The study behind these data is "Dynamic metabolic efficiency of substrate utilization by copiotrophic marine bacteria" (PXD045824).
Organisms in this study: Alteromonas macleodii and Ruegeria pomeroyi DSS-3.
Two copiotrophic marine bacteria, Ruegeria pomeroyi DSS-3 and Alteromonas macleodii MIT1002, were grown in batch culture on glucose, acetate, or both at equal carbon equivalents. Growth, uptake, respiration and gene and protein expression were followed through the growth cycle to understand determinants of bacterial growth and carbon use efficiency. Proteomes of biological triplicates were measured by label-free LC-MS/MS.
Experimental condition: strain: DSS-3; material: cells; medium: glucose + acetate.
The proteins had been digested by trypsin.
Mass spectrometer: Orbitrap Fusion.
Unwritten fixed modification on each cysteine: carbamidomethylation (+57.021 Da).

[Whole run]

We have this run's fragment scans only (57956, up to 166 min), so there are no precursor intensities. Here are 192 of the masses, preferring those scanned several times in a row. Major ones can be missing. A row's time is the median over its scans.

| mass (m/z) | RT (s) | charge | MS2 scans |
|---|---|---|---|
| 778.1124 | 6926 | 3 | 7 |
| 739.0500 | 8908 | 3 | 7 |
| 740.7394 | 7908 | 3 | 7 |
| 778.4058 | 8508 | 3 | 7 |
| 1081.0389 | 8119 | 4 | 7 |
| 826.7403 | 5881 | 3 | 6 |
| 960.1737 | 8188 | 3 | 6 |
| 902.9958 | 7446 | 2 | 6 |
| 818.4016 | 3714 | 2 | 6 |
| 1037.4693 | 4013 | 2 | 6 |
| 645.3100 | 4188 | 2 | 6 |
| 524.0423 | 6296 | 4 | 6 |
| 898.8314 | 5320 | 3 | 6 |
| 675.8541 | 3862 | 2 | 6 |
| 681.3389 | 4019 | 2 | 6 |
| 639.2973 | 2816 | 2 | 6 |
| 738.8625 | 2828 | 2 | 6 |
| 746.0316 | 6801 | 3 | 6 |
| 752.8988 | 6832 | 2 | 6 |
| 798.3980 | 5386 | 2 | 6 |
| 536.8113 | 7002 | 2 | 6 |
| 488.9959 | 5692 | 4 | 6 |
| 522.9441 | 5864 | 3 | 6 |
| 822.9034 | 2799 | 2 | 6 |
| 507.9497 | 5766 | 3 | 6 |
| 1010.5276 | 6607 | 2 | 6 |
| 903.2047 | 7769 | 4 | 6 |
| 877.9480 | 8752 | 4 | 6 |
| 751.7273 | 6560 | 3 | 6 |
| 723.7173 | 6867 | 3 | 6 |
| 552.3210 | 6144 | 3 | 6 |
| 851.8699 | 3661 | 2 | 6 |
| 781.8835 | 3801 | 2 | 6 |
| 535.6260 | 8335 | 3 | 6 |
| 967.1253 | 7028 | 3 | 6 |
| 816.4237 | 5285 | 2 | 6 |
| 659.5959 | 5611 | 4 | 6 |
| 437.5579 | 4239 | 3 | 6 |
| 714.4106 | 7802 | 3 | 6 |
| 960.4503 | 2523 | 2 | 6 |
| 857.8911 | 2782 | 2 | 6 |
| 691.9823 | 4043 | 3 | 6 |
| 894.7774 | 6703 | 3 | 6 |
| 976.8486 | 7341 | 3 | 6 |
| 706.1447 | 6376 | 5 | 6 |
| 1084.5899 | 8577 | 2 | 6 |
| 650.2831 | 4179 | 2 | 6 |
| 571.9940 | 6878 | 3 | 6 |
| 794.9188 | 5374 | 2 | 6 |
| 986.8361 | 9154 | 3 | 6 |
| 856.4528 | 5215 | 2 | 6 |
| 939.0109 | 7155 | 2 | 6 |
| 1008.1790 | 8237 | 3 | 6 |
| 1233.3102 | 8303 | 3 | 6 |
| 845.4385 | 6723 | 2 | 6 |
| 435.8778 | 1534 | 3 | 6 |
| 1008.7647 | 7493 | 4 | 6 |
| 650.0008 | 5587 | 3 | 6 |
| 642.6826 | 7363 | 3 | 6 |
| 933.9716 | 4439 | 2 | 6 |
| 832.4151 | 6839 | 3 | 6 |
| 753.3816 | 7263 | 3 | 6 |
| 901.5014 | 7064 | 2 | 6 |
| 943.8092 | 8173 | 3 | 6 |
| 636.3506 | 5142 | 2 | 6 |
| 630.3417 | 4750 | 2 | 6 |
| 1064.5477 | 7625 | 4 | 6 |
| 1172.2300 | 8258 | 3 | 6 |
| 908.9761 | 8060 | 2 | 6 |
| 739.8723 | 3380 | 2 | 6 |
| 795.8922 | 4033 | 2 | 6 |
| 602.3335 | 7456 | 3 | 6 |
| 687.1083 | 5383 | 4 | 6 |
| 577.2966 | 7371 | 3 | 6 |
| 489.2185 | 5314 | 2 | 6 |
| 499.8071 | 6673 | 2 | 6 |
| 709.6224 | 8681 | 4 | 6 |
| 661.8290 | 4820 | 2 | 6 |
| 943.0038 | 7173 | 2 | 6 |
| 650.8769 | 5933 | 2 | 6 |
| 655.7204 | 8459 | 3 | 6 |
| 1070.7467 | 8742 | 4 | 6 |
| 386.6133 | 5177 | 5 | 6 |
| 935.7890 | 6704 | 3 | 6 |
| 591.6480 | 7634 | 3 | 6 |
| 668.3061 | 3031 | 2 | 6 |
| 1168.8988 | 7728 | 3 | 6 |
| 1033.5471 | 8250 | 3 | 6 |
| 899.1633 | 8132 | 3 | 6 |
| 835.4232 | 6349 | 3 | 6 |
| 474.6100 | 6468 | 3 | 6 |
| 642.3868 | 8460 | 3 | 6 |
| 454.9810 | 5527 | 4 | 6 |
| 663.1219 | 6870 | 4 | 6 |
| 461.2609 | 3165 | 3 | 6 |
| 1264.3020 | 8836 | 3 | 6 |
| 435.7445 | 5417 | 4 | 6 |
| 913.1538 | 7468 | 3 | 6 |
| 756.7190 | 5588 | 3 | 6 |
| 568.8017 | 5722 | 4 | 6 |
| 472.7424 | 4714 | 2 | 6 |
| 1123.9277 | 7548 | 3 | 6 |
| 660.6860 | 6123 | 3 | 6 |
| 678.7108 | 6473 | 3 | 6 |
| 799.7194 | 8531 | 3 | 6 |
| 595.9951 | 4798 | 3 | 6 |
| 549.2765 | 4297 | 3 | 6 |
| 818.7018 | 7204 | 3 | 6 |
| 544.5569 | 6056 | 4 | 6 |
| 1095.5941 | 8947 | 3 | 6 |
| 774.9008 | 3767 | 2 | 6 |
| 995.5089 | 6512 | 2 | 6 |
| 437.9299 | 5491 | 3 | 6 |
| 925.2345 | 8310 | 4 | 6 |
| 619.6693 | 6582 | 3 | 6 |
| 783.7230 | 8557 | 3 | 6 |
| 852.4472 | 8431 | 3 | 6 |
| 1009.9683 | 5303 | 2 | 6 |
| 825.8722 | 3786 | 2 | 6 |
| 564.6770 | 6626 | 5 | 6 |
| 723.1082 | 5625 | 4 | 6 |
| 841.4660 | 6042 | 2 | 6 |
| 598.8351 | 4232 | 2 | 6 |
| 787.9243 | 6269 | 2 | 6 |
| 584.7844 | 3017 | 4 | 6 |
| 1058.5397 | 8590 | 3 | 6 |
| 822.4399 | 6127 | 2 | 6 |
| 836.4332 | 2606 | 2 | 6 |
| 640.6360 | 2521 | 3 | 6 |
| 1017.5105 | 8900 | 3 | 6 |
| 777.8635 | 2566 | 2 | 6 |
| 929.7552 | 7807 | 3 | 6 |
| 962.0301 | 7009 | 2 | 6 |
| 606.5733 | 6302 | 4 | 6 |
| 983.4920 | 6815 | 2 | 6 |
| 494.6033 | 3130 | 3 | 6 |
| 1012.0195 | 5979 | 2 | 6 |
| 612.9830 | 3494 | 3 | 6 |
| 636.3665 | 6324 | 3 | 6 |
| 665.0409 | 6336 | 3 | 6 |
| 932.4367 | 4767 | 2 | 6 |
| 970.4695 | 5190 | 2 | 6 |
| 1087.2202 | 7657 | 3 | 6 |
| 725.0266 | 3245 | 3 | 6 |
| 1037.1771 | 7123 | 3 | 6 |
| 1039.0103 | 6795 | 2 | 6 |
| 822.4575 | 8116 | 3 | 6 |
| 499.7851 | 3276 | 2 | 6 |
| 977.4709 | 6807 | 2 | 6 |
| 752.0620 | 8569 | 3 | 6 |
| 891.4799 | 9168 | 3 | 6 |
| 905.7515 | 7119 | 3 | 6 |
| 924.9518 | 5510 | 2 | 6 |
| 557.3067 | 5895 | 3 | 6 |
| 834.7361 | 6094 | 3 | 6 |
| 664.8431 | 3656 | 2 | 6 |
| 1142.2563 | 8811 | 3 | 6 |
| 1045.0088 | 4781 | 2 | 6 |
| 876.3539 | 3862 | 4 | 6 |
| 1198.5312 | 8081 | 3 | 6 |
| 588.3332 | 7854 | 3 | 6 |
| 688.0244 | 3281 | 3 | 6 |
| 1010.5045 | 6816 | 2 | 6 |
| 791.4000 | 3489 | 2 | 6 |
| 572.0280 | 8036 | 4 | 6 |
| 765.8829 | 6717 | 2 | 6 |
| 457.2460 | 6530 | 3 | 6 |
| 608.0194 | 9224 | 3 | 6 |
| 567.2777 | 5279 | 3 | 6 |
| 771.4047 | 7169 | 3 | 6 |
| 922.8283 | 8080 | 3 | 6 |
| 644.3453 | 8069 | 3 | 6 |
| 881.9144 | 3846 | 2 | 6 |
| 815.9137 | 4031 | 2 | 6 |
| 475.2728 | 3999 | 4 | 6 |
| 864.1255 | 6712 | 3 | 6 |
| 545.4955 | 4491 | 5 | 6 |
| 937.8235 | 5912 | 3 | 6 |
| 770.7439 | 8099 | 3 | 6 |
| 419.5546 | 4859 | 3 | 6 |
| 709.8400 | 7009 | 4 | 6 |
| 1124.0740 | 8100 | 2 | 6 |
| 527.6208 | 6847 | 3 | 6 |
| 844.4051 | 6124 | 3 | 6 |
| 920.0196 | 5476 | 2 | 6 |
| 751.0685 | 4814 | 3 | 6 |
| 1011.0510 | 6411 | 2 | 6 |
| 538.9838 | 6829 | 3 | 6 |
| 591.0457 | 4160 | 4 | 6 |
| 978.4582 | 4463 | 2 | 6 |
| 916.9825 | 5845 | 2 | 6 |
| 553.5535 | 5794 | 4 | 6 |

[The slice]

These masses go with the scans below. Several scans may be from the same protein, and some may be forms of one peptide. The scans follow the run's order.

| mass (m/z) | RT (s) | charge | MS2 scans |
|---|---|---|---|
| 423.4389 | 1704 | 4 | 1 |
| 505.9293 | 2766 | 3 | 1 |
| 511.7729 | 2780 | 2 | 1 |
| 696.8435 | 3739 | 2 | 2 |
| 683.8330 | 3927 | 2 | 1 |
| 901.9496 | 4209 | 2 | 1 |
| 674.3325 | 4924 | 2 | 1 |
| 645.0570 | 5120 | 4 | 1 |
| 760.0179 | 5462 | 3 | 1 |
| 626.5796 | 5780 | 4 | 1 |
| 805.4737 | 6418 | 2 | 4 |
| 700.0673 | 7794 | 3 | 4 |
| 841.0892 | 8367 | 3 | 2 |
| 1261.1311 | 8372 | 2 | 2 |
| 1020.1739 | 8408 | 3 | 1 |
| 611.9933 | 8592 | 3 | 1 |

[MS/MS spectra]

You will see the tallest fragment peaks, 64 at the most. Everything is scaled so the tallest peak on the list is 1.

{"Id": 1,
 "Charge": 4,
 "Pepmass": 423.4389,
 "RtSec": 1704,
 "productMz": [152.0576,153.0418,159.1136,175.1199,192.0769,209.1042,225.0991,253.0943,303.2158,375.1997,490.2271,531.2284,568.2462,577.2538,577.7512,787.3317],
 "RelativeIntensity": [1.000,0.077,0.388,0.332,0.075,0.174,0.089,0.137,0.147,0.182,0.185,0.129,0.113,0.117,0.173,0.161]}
Ion assignments: {"y1": 175.1199, "y3": 375.1997, "y4": 490.2271, "y14(3+)": 531.2284, "y10-H2O(2+)": 568.2462, "y14-H2O(2+)": 787.3317, "a2": 159.1136, "int(HS)": 225.0991, "int(DH)": 253.0943}
Assignment: VSVDHHSAACHDAER (confidence 90%)
Source protein: Radical SAM domain protein (SPO2049, Q5LRS6)

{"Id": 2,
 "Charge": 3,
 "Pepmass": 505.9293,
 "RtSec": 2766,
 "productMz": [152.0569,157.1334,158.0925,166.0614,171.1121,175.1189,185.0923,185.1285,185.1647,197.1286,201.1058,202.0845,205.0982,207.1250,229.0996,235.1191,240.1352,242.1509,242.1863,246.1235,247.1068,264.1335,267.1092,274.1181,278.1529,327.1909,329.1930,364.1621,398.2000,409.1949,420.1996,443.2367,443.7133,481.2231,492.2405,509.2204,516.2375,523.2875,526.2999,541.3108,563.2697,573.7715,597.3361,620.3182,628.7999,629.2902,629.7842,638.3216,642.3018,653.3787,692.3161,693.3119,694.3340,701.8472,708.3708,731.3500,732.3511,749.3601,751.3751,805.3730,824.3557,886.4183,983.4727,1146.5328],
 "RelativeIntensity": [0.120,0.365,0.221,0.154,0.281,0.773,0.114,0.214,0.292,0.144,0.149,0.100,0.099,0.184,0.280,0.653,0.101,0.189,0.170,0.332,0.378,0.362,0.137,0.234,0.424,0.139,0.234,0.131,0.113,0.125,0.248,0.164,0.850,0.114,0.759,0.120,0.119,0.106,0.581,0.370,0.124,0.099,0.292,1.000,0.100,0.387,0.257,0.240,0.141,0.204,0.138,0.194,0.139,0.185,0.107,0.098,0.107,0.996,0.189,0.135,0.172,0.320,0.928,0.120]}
Ion assignments: {"y1": 175.1189, "y4": 420.1996, "y6": 620.3182, "y7": 749.3601, "y8": 886.4183, "y8(2+)": 443.7133, "y9": 983.4727, "y9(2+)": 492.2405, "y10": 1146.5328, "y10(2+)": 573.7715, "y12(2+)": 701.8472, "b2": 242.1863, "y1-NH3": 158.0925, "y7-H2O": 731.3500, "y11-H2O(2+)": 628.7999, "y11-NH3(2+)": 629.2902, "int(PH-CO)": 207.1250, "int(PH)": 235.1191, "int(HE)": 267.1092, "int(PHE)": 364.1621}
Assignment: LKQYPHELSGGMR (confidence 99%)
Source protein: Glutathione import ATP-binding protein GsiA (SPO2813, Q5LPN5)

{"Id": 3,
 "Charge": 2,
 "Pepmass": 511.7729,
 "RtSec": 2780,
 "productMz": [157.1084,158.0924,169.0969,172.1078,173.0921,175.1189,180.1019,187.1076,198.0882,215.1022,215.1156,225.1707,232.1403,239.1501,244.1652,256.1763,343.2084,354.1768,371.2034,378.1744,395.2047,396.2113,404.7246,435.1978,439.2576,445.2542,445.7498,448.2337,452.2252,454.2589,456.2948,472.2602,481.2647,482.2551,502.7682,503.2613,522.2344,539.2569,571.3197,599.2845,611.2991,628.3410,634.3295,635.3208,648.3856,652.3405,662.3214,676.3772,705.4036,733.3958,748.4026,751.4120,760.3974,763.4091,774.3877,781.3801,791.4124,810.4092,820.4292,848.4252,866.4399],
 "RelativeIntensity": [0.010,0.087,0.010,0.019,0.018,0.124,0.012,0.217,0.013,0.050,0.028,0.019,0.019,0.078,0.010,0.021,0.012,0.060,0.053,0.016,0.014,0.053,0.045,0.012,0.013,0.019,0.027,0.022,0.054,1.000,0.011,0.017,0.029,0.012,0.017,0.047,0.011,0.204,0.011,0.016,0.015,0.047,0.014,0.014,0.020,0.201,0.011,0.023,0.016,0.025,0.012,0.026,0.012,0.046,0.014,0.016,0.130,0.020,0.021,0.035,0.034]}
Ion assignments: {"y1": 175.1189, "y2": 232.1403, "y3": 395.2047, "b6": 628.3410, "b7": 791.4124, "b7(2+)": 396.2113, "b8": 848.4252, "y1-H2O": 157.1084, "y1-NH3": 158.0924, "y2-NH3": 215.1156, "y3-NH3": 378.1744, "b7-NH3": 774.3877, "a7": 763.4091, "a8": 820.4292, "parent-H2O(2+)": 502.7682, "parent-NH3(2+)": 503.2613}
Assignment: LDRSGVYGR (confidence 75%); or LDRSVGYGR (confidence 15%)
Source protein: LamG domain-containing protein (KBY27_12350, A0A9Q3ZP19), if the peptide is right

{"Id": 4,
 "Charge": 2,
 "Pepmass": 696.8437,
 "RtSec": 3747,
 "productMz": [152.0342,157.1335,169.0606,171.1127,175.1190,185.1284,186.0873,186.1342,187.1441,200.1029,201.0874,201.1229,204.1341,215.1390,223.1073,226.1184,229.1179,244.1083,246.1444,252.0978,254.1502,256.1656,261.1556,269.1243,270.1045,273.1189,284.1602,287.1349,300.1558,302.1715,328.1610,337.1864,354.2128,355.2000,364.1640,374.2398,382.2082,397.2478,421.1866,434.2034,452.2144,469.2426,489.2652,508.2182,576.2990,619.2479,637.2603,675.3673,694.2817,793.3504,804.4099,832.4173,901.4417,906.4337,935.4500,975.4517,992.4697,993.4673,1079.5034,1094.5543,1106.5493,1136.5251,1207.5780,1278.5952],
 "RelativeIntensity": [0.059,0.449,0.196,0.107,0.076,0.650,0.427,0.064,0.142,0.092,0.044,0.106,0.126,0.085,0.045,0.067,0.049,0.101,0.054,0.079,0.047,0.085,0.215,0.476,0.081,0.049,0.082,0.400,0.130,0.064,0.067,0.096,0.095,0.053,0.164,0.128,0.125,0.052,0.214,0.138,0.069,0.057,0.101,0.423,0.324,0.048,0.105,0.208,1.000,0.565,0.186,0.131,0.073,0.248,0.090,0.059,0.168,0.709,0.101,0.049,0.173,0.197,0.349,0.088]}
Ion assignments: {"y2": 204.1341, "y3": 364.1640, "y4": 421.1866, "y5": 508.2182, "y6": 637.2603, "y7": 694.2817, "y8": 793.3504, "y9": 906.4337, "y10": 993.4673, "y11": 1106.5493, "b2": 186.0873, "b3": 287.1349, "y6-H2O": 619.2479, "y10-H2O": 975.4517, "b2-NH3": 169.0606, "b3-H2O": 269.1243, "b4-H2O": 382.2082, "b5-H2O": 469.2426, "int(TL-CO)": 187.1441, "int(LS)": 201.1229, "int(TL)": 215.1390, "int(TLS-H2O)": 284.1602, "int(TLS)": 302.1715}
Assignment: GQTLSLVGESGCGK (confidence 99%)
Source protein: Glutathione import ATP-binding protein GsiA (SPO2813, Q5LPN5)
Probable co-eluting peptide: IAAGSGMEVSDLNK (2+), giving b2 185.1284, b3 256.1656, y2 261.1556, y3 374.2398, y4 489.2652, y5 576.2990, y6 675.3673, y7 804.4099, y8 935.4500, y9 992.4697, y10 1079.5034, y11 1136.5251, y13 1278.5952

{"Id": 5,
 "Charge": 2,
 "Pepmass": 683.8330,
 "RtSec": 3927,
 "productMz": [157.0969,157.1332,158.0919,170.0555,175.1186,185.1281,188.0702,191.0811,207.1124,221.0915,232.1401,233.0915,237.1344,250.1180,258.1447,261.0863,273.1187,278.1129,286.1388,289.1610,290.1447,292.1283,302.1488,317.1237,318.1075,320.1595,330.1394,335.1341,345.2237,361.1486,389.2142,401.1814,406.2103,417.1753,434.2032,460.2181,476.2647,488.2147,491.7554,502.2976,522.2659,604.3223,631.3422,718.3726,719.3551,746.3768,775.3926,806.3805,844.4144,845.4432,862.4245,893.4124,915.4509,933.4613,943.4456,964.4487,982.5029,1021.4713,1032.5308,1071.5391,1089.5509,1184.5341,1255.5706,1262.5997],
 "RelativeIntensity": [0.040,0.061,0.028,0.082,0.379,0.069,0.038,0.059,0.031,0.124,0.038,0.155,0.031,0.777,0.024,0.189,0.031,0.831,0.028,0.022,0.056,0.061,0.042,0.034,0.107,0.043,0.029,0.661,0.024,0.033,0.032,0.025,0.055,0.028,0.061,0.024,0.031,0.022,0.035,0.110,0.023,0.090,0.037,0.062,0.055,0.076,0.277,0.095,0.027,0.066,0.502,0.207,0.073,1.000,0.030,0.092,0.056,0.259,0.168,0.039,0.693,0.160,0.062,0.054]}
Ion assignments: {"y1": 175.1186, "y2": 290.1447, "y3": 389.2142, "y4": 502.2976, "y5": 631.3422, "y6": 718.3726, "y7": 775.3926, "y8": 862.4245, "y9": 933.4613, "y10": 1032.5308, "y11": 1089.5509, "b2": 278.1129, "b3": 335.1341, "b4": 434.2032, "y1-NH3": 158.0919, "y2-NH3": 273.1187, "y8-H2O": 844.4144, "y9-H2O": 915.4509, "y11-H2O": 1071.5391, "b2-NH3": 261.0863, "b3-H2O": 317.1237, "b3-NH3": 318.1075, "b4-NH3": 417.1753, "b5-NH3": 488.2147, "a2": 250.1180, "a4": 406.2103, "int(GV)": 157.0969, "int(YG)": 221.0915, "int(VAS)": 258.1447, "int(YGV)": 320.1595}
Assignment: NYGVASGSELVDR (confidence 99%)
Source protein: Glutathione import ATP-binding protein GsiA (SPO2813, Q5LPN5)
Probable co-eluting peptide: IAYGASSDQMLGR (2+), giving b2 185.1281, y2 232.1401, y3 345.2237, y4 476.2647, y5 604.3223, y7 806.3805, y8 893.4124, y9 964.4487, y10 1021.4713, y11 1184.5341, y12 1255.5706

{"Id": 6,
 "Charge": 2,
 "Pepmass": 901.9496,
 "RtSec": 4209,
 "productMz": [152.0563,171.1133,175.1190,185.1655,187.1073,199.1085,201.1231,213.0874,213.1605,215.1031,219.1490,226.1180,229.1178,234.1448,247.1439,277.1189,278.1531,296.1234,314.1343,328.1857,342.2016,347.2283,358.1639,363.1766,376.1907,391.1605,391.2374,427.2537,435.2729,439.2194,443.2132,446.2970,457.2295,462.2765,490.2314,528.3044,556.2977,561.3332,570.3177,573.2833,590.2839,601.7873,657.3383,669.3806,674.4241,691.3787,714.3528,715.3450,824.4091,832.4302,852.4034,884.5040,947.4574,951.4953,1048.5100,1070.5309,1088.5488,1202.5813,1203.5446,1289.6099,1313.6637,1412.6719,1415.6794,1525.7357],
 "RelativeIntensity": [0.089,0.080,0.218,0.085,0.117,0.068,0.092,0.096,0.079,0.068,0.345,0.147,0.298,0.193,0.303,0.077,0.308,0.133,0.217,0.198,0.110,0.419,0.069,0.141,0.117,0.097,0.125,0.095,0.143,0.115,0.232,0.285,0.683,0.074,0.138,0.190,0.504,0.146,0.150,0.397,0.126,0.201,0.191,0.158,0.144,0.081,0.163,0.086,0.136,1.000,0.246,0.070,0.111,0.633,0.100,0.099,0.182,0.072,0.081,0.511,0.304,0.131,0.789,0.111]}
Ion assignments: {"y2": 278.1531, "y3": 391.2374, "y4": 462.2765, "y6": 691.3787, "y8": 951.4953, "y9": 1088.5488, "y11": 1313.6637, "y11(2+)": 657.3383, "y12(2+)": 714.3528, "b2": 247.1439, "b3": 376.1907, "b4": 490.2314, "b6": 715.3450, "b7": 852.4034, "b12": 1412.6719, "b13": 1525.7357, "y9-H2O": 1070.5309, "a2": 219.1490, "a7": 824.4091, "int(PQH)": 363.1766, "int(FEN)": 391.1605}
Assignment: VFENPQHPYTQALMK (confidence 99%)
Source protein: Glutathione import ATP-binding protein GsiA (SPO2813, Q5LPN5)

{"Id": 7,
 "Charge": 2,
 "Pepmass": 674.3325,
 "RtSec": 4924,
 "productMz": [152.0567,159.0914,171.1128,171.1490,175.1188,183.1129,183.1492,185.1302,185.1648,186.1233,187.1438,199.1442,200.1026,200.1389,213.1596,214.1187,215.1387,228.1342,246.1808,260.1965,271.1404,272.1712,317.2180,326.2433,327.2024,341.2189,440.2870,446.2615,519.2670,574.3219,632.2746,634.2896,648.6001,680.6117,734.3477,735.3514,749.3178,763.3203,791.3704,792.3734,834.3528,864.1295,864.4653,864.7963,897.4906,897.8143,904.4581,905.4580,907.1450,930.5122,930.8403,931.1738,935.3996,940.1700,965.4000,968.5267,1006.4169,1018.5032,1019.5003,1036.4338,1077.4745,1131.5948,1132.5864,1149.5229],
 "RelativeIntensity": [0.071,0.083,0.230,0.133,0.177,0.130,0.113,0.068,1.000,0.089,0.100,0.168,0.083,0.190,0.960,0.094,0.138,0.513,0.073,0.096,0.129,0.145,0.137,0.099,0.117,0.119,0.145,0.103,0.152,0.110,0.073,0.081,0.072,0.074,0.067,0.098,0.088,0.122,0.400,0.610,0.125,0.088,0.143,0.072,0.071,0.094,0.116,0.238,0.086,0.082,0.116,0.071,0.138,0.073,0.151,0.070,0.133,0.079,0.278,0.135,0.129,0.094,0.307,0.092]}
Ion assignments: {"y1": 175.1188, "y2": 272.1712, "y5": 632.2746, "y6": 763.3203, "y7": 834.3528, "y8": 965.4000, "y9": 1036.4338, "y10": 1149.5229, "b2": 199.1442, "a2": 171.1490}
Assignment: VVIAMAMACEPR (confidence 90%)
Source protein: Glutathione import ATP-binding protein GsiA (SPO2813, Q5LPN5)
Probable co-eluting peptide: AAQAAWDDWGTR (2+), giving b3 271.1404, y4 519.2670, y5 634.2896, y6 749.3178, y7 935.3996, y9 1077.4745

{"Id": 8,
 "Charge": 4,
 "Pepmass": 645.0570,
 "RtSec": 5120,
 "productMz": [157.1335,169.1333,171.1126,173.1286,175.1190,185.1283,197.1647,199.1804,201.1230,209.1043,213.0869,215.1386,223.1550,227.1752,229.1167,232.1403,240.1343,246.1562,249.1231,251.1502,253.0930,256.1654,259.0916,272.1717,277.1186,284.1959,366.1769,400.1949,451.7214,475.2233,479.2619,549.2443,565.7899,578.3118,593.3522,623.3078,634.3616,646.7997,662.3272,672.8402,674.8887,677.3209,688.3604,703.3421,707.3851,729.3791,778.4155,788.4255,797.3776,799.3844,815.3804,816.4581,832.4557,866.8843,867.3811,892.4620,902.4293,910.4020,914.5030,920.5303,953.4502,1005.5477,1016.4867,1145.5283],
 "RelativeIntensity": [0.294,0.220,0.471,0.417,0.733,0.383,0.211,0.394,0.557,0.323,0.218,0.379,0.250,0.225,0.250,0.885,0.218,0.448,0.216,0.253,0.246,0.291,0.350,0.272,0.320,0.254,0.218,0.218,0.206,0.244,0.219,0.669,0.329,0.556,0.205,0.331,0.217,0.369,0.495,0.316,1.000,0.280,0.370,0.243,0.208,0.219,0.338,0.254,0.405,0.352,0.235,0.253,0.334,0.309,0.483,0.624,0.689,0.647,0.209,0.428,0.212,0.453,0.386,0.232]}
Ion assignments: {"y5": 677.3209, "y7": 902.4293, "y7(2+)": 451.7214, "y8": 1016.4867, "y9": 1145.5283, "y10(2+)": 646.7997, "y11(2+)": 703.3421, "b8": 815.3804, "b8-H2O": 797.3776, "a3": 272.1717}
Assignment: GNKVEEGTVEEIFENPQHEYTK (confidence 90%)
Source protein: Glutathione import ATP-binding protein GsiA (SPO2813, Q5LPN5)
Probable co-eluting peptide: LLDHIKPDVVHIMADGR (3+), giving y1 175.1190, b2 227.1752, y2 232.1403, b4 479.2619, y5 549.2443, y6 662.3272, y7 799.3844

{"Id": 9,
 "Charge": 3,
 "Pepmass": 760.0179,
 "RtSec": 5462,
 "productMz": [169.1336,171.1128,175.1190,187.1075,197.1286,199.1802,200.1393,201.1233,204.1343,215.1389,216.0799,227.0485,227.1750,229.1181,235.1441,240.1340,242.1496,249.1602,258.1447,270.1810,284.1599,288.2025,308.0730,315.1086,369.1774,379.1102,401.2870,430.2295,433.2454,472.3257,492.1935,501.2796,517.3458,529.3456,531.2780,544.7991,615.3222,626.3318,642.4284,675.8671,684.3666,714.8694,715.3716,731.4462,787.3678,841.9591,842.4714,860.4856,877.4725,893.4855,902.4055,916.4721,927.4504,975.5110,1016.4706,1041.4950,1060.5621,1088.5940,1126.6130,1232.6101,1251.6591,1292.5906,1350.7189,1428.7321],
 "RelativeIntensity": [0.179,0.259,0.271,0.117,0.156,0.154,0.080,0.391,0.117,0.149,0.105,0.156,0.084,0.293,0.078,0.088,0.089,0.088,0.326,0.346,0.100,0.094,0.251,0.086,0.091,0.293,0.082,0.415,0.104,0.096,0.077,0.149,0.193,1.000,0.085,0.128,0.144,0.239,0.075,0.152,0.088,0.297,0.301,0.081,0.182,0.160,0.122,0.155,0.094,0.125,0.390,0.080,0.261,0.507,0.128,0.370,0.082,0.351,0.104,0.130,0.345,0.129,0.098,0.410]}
Ion assignments: {"y8": 1016.4706, "y10": 1292.5906, "b2": 229.1181, "y6-H2O": 787.3678, "a2": 201.1233}
Assignment: VEEGTVEEIFENPQHEYTK (confidence 60%); or YPLVDGQGNFGNIDGDNPAASR with an M+1 precursor (confidence 15%)
Source protein: Glutathione import ATP-binding protein GsiA (SPO2813, Q5LPN5), if the peptide is right

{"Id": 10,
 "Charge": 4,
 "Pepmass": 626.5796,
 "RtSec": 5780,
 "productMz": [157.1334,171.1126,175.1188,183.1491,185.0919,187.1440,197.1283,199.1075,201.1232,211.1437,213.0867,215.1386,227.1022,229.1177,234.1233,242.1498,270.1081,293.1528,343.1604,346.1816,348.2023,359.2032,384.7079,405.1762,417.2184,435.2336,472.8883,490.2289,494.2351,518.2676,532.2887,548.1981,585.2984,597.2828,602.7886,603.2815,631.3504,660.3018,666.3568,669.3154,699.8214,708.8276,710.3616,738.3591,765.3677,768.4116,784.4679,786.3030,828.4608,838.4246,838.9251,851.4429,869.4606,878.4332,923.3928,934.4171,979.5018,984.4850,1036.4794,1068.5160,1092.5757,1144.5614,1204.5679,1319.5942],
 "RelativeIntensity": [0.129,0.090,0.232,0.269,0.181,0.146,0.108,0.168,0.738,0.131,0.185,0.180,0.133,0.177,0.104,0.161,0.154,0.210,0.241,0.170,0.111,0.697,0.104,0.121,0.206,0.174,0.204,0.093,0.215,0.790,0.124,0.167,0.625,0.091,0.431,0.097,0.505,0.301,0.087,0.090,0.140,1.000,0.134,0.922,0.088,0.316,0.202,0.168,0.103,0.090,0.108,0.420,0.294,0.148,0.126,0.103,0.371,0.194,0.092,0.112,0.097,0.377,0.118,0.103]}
Ion assignments: {"y1": 175.1188, "y3": 359.2032, "y5": 585.2984, "y5(2+)": 293.1528, "y8": 934.4171, "y10": 1144.5614, "y15(2+)": 838.4246, "b2": 229.1177, "b3": 343.1604, "b4": 490.2289, "b7": 828.4608, "b10-NH3": 1092.5757, "a2": 201.1232, "int(PIH)": 348.2023, "int(SPIH)": 435.2336, "int(PSPIH)": 532.2887, "y15(2+)+i": 838.9251}
Assignment: DLNFKPIPSPIHPIGYEPEPSR (confidence 90%)
Source protein: Glutathione import ATP-binding protein GsiA (SPO2813, Q5LPN5)

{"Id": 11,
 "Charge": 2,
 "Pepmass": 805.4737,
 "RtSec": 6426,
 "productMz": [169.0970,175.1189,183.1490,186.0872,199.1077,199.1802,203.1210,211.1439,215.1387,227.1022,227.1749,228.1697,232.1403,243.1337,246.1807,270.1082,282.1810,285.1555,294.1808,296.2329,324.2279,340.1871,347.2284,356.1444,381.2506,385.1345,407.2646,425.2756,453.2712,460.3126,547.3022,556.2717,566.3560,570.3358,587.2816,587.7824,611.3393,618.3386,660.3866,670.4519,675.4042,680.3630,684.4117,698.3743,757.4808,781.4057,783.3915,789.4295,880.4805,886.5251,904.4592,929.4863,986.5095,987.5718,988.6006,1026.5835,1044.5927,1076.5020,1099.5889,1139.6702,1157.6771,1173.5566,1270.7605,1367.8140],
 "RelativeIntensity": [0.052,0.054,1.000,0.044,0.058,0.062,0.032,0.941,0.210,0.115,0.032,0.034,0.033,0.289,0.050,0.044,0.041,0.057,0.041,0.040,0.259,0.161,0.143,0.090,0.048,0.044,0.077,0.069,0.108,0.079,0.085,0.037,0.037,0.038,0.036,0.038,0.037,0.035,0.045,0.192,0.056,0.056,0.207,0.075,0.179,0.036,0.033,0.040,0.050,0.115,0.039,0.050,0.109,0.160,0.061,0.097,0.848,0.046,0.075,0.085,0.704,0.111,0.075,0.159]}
Ion assignments: {"y2": 246.1807, "y3": 347.2284, "y4": 460.3126, "y6": 670.4519, "y7": 757.4808, "y8": 886.5251, "y9": 987.5718, "y10": 1044.5927, "y11": 1157.6771, "y12": 1270.7605, "y13": 1367.8140, "y13(2+)": 684.4117, "b2": 243.1337, "b3": 340.1871, "b4": 453.2712, "b5": 566.3560, "y2-H2O": 228.1697, "y10-H2O": 1026.5835, "y11-H2O": 1139.6702, "y11-H2O(2+)": 570.3358, "y13-H2O(2+)": 675.4042, "a2": 215.1387, "a4": 425.2756, "int(PI-CO)": 183.1490, "int(EP-CO)": 199.1077, "int(II-CO)": 199.1802, "int(PI)": 211.1439, "int(EP)": 227.1022, "int(II)": 227.1749, "int(PII)": 324.2279, "int(PIIG)": 381.2506, "int(PIIGTE)": 611.3393}
Assignment: IEPIIGTESPLLTVK (confidence 99%)
Source protein: Glutathione import ATP-binding protein GsiA (SPO2813, Q5LPN5)

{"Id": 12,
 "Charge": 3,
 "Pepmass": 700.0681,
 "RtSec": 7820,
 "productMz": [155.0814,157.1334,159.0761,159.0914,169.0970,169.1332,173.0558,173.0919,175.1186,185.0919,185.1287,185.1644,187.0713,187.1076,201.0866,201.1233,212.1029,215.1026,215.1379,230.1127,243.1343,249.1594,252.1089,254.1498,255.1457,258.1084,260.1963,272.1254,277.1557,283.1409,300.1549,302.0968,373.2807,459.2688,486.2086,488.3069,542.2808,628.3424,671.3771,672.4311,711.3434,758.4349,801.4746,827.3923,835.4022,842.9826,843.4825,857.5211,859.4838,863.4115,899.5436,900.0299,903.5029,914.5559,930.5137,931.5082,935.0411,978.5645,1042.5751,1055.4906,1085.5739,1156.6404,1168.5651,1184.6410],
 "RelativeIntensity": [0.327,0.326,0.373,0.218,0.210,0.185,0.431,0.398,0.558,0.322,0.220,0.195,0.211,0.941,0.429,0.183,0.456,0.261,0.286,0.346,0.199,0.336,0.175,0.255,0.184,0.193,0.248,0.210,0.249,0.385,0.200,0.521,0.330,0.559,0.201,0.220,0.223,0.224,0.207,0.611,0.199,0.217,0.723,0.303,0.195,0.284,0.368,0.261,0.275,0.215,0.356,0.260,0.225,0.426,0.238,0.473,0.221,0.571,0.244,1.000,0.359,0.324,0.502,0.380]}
Ion assignments: {"y2": 260.1963, "y3": 373.2807, "y4": 488.3069, "y6": 672.4311, "y7": 801.4746, "y8": 914.5559, "y15(2+)": 842.9826, "y16(2+)": 899.5436, "y17(2+)": 935.0411, "y18(2+)": 978.5645, "b3": 230.1127, "b7": 671.3771, "b9": 931.5082, "b11": 1085.5739, "b12": 1184.6410, "b3-H2O": 212.1029, "b4-H2O": 283.1409, "a9": 903.5029, "a12": 1156.6404, "int(PGV)": 254.1498, "int(ALD)": 300.1549, "y15(2+)+i": 843.4825}
Assignment: AASALTRPYPGVIEALDLLK (confidence 99%)
Source protein: Phosphoglycolate phosphatase (gph-1, Q5LVB5)

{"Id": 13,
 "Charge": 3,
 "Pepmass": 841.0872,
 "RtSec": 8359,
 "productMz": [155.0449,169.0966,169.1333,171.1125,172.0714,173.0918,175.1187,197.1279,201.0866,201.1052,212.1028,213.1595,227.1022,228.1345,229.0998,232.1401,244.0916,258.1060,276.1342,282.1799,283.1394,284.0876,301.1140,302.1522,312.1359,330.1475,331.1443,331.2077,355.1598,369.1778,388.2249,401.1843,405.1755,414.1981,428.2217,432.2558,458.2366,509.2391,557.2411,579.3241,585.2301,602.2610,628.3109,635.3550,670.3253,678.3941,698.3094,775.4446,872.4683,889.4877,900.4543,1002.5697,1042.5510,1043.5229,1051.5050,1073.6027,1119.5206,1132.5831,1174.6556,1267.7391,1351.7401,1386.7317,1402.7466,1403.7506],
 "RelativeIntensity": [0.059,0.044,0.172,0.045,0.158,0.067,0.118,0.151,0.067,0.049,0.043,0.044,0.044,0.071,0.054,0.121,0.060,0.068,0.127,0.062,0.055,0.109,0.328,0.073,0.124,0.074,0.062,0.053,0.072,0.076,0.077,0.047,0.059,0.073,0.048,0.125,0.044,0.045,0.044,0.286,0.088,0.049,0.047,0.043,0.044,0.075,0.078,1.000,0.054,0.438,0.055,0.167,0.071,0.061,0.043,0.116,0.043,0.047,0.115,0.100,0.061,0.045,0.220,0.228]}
Ion assignments: {"y1": 175.1187, "y2": 232.1401, "y3": 331.2077, "y4": 432.2558, "y5": 579.3241, "y6": 678.3941, "y7": 775.4446, "y7(2+)": 388.2249, "y8": 889.4877, "y9": 1002.5697, "y10": 1073.6027, "y11": 1174.6556, "y13": 1402.7466, "b2": 172.0714, "b3": 301.1140, "b4": 414.1981, "b6": 602.2610, "b10": 1119.5206, "y8-NH3": 872.4683, "b2-NH3": 155.0449, "b3-NH3": 284.0876, "b6-NH3": 585.2301, "int(PV-CO)": 169.1333, "int(IG)": 171.1125, "int(TA)": 173.0918, "int(PV)": 197.1279, "int(PM-CO)": 201.1052, "int(NP)": 212.1028, "int(EP)": 227.1022, "int(LN)": 228.1345, "int(PM)": 229.0998, "int(NE)": 244.0916, "int(QE)": 258.1060, "int(FQ)": 276.1342, "int(IGM)": 302.1522, "int(PMT-H2O)": 312.1359, "int(PMT)": 330.1475, "int(QEP)": 355.1598, "int(PMTA)": 401.1843, "int(FQE)": 405.1755, "int(NPVF)": 458.2366, "int(PMTALN)": 628.3109, "y13+i": 1403.7506}
Assignment: GNEIGMIFQEPMTALNPVFTVGR (confidence 99%)
Source protein: Glutathione import ATP-binding protein GsiA (SPO2813, Q5LPN5)

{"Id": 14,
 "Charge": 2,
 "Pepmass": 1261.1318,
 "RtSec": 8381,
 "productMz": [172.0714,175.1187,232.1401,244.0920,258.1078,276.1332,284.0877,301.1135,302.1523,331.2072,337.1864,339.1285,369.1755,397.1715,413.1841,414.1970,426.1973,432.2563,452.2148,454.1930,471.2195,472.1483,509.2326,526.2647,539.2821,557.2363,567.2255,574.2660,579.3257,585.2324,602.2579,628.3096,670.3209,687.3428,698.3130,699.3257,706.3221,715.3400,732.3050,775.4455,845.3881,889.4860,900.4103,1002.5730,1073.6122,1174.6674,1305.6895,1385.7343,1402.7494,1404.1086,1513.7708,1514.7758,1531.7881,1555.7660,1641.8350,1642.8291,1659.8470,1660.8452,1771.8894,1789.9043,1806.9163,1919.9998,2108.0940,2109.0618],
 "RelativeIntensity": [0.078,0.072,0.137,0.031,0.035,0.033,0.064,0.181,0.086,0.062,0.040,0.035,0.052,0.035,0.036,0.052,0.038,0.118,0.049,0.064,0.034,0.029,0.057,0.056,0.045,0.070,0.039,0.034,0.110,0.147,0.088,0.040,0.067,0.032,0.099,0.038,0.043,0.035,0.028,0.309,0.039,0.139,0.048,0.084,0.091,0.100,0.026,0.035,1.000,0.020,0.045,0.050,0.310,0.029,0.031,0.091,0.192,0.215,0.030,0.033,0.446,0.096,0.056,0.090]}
The same neutral mass as scan 13, in a different charge state and at about the same time. Recurring here: that scan's y4, y5, y7, y8, y9, y10, y11 and y13.
Ion assignments: {"y1": 175.1187, "y2": 232.1401, "y3": 331.2072, "y4": 432.2563, "y5": 579.3257, "y7": 775.4455, "y8": 889.4860, "y9": 1002.5730, "y10": 1073.6122, "y11": 1174.6674, "y12": 1305.6895, "y13": 1402.7494, "y14": 1531.7881, "y15": 1659.8470, "y16": 1806.9163, "y17": 1919.9998, "b2": 172.0714, "b3": 301.1135, "b4": 414.1970, "b5": 471.2195, "b6": 602.2579, "b7": 715.3400, "y13-NH3": 1385.7343, "y14-H2O": 1513.7708, "y14-NH3": 1514.7758, "y15-H2O": 1641.8350, "y15-NH3": 1642.8291, "y16-NH3": 1789.9043, "b3-NH3": 284.0877, "b4-NH3": 397.1715, "b5-NH3": 454.1930, "b6-NH3": 585.2324, "b7-NH3": 698.3130, "b8-NH3": 845.3881, "a6": 574.2660, "int(NE)": 244.0920, "int(QE)": 258.1078, "int(FQ)": 276.1332, "int(IGM)": 302.1523, "int(PMTALN)": 628.3096, "y15+i": 1660.8452}
Assignment: GNEIGMIFQEPMTALNPVFTVGR (confidence 95%)
Source protein: Glutathione import ATP-binding protein GsiA (SPO2813, Q5LPN5)

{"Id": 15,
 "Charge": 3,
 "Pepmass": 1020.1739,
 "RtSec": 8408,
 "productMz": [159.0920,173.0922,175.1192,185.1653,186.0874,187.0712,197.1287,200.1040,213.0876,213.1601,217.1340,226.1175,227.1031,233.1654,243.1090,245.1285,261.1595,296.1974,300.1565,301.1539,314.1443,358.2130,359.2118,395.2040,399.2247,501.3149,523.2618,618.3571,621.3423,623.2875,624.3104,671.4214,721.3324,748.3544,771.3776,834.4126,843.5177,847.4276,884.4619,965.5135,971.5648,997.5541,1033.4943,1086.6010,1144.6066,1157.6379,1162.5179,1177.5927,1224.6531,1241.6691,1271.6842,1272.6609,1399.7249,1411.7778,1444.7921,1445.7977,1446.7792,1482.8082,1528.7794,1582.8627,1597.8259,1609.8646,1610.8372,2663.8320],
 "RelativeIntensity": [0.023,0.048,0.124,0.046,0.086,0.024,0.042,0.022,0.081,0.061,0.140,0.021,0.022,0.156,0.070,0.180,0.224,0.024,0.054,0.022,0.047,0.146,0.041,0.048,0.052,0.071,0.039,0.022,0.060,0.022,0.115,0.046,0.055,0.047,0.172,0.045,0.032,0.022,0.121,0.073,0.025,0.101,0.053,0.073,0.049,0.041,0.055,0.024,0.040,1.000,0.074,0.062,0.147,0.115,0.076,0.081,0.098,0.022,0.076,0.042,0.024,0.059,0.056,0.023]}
Ion assignments: {"y1": 175.1192, "y3": 395.2040, "y4": 523.2618, "y5": 624.3104, "y6": 771.3776, "y7": 884.4619, "y8": 997.5541, "y9": 1144.6066, "y10": 1241.6691, "y10(2+)": 621.3423, "y12": 1411.7778, "y13": 1482.8082, "b2": 261.1595, "b7": 748.3544, "b8": 847.4276, "b10": 1033.4943, "b11": 1162.5179, "y10-NH3": 1224.6531, "a2": 233.1654, "int(TA)": 173.0922, "int(NA)": 186.0874, "int(DA)": 187.0712, "int(AQ)": 200.1040, "int(PF-CO)": 217.1340, "int(QN)": 243.1090, "int(PF)": 245.1285, "int(AQN)": 314.1443, "int(IPF)": 358.2130}
Assignment: LFVGDSEVDAETAQNAGIPFLLFTQGYR (confidence 99%)
Source protein: Phosphoglycolate phosphatase (gph-1, Q5LVB5)

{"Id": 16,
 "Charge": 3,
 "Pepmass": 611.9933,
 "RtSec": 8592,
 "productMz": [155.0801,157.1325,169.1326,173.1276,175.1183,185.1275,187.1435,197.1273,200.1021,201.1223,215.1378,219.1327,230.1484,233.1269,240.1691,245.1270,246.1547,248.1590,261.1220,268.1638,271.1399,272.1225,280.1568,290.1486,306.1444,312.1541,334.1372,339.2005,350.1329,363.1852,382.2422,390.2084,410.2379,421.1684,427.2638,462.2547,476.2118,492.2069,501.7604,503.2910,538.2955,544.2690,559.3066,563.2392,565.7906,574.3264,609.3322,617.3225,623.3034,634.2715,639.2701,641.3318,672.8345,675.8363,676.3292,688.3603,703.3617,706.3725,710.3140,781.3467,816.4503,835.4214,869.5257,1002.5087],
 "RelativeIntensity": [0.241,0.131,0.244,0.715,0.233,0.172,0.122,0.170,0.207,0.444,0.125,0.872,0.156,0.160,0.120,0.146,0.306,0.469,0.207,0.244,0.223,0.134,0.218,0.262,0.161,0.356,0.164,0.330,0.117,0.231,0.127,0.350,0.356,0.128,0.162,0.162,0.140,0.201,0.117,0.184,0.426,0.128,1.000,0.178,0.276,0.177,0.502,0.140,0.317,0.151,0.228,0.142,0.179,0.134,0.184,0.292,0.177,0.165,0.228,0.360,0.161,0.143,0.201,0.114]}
Ion assignments: {"y2": 219.1327, "b3": 290.1486, "b5": 476.2118, "b6": 639.2701, "b7": 710.3140, "b8": 781.3467, "y2-H2O": 201.1223}
Assignment: AAFADYAALPGLAAQALSI (confidence 90%)
Source protein: Phosphoglycolate phosphatase (gph-1, Q5LVB5)
Probable co-eluting peptide: AKTQDFTAIMKDMMGAFPVDTK (4+), giving y2 248.1590, y3 363.1852, y4 462.2547, b5 544.2690, y5 559.3066, y6 706.3725

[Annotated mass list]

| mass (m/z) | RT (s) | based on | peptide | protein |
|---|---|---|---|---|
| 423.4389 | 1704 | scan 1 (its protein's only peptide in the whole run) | VSVDHHSAACHDAER | Radical SAM domain protein (Q5LRS6) (rests on one peptide) |
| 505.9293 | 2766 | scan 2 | LKQYPHELSGGMR | Glutathione import ATP-binding protein GsiA (Q5LPN5) |
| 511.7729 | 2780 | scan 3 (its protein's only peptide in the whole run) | LDRSGVYGR (uncertain) | LamG domain-containing protein (A0A9Q3ZP19), if the peptide is right (rests on one peptide) |
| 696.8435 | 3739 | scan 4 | GQTLSLVGESGCGK | Glutathione import ATP-binding protein GsiA (Q5LPN5) |
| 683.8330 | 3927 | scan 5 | NYGVASGSELVDR | Glutathione import ATP-binding protein GsiA (Q5LPN5) |
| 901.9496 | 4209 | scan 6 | VFENPQHPYTQALMK | Glutathione import ATP-binding protein GsiA (Q5LPN5) |
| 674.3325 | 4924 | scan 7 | VVIAMAMACEPR | Glutathione import ATP-binding protein GsiA (Q5LPN5) |
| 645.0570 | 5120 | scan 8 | GNKVEEGTVEEIFENPQHEYTK | Glutathione import ATP-binding protein GsiA (Q5LPN5) |
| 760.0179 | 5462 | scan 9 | VEEGTVEEIFENPQHEYTK (uncertain) | Glutathione import ATP-binding protein GsiA (Q5LPN5), if the peptide is right |
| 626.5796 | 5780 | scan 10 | DLNFKPIPSPIHPIGYEPEPSR | Glutathione import ATP-binding protein GsiA (Q5LPN5) |
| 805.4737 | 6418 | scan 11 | IEPIIGTESPLLTVK | Glutathione import ATP-binding protein GsiA (Q5LPN5) |
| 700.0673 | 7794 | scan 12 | AASALTRPYPGVIEALDLLK | gph-1 |
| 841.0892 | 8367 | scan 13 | GNEIGMIFQEPMTALNPVFTVGR | Glutathione import ATP-binding protein GsiA (Q5LPN5) |
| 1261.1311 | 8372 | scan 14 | GNEIGMIFQEPMTALNPVFTVGR | Glutathione import ATP-binding protein GsiA (Q5LPN5) |
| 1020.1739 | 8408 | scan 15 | LFVGDSEVDAETAQNAGIPFLLFTQGYR | gph-1 |
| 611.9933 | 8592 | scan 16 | AAFADYAALPGLAAQALSI | gph-1 |

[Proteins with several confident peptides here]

- Scans 2, 4, 5, 6, 7, 8, 10, 11, 13 and 14: 9 peptides of Glutathione import ATP-binding protein GsiA (SPO2813, Q5LPN5). These scans cover residues 97-119, 156-168, 171-182, 239-260, 291-305, 338-351, 418-430, 539-553 and 568-589 of its 621 residues. Scan 9 may belong here too.
- Scans 12, 15 and 16: 3 peptides of Phosphoglycolate phosphatase (gph-1, Q5LVB5). These scans cover residues 81-100, 162-189 and 200-218 of its 218 residues.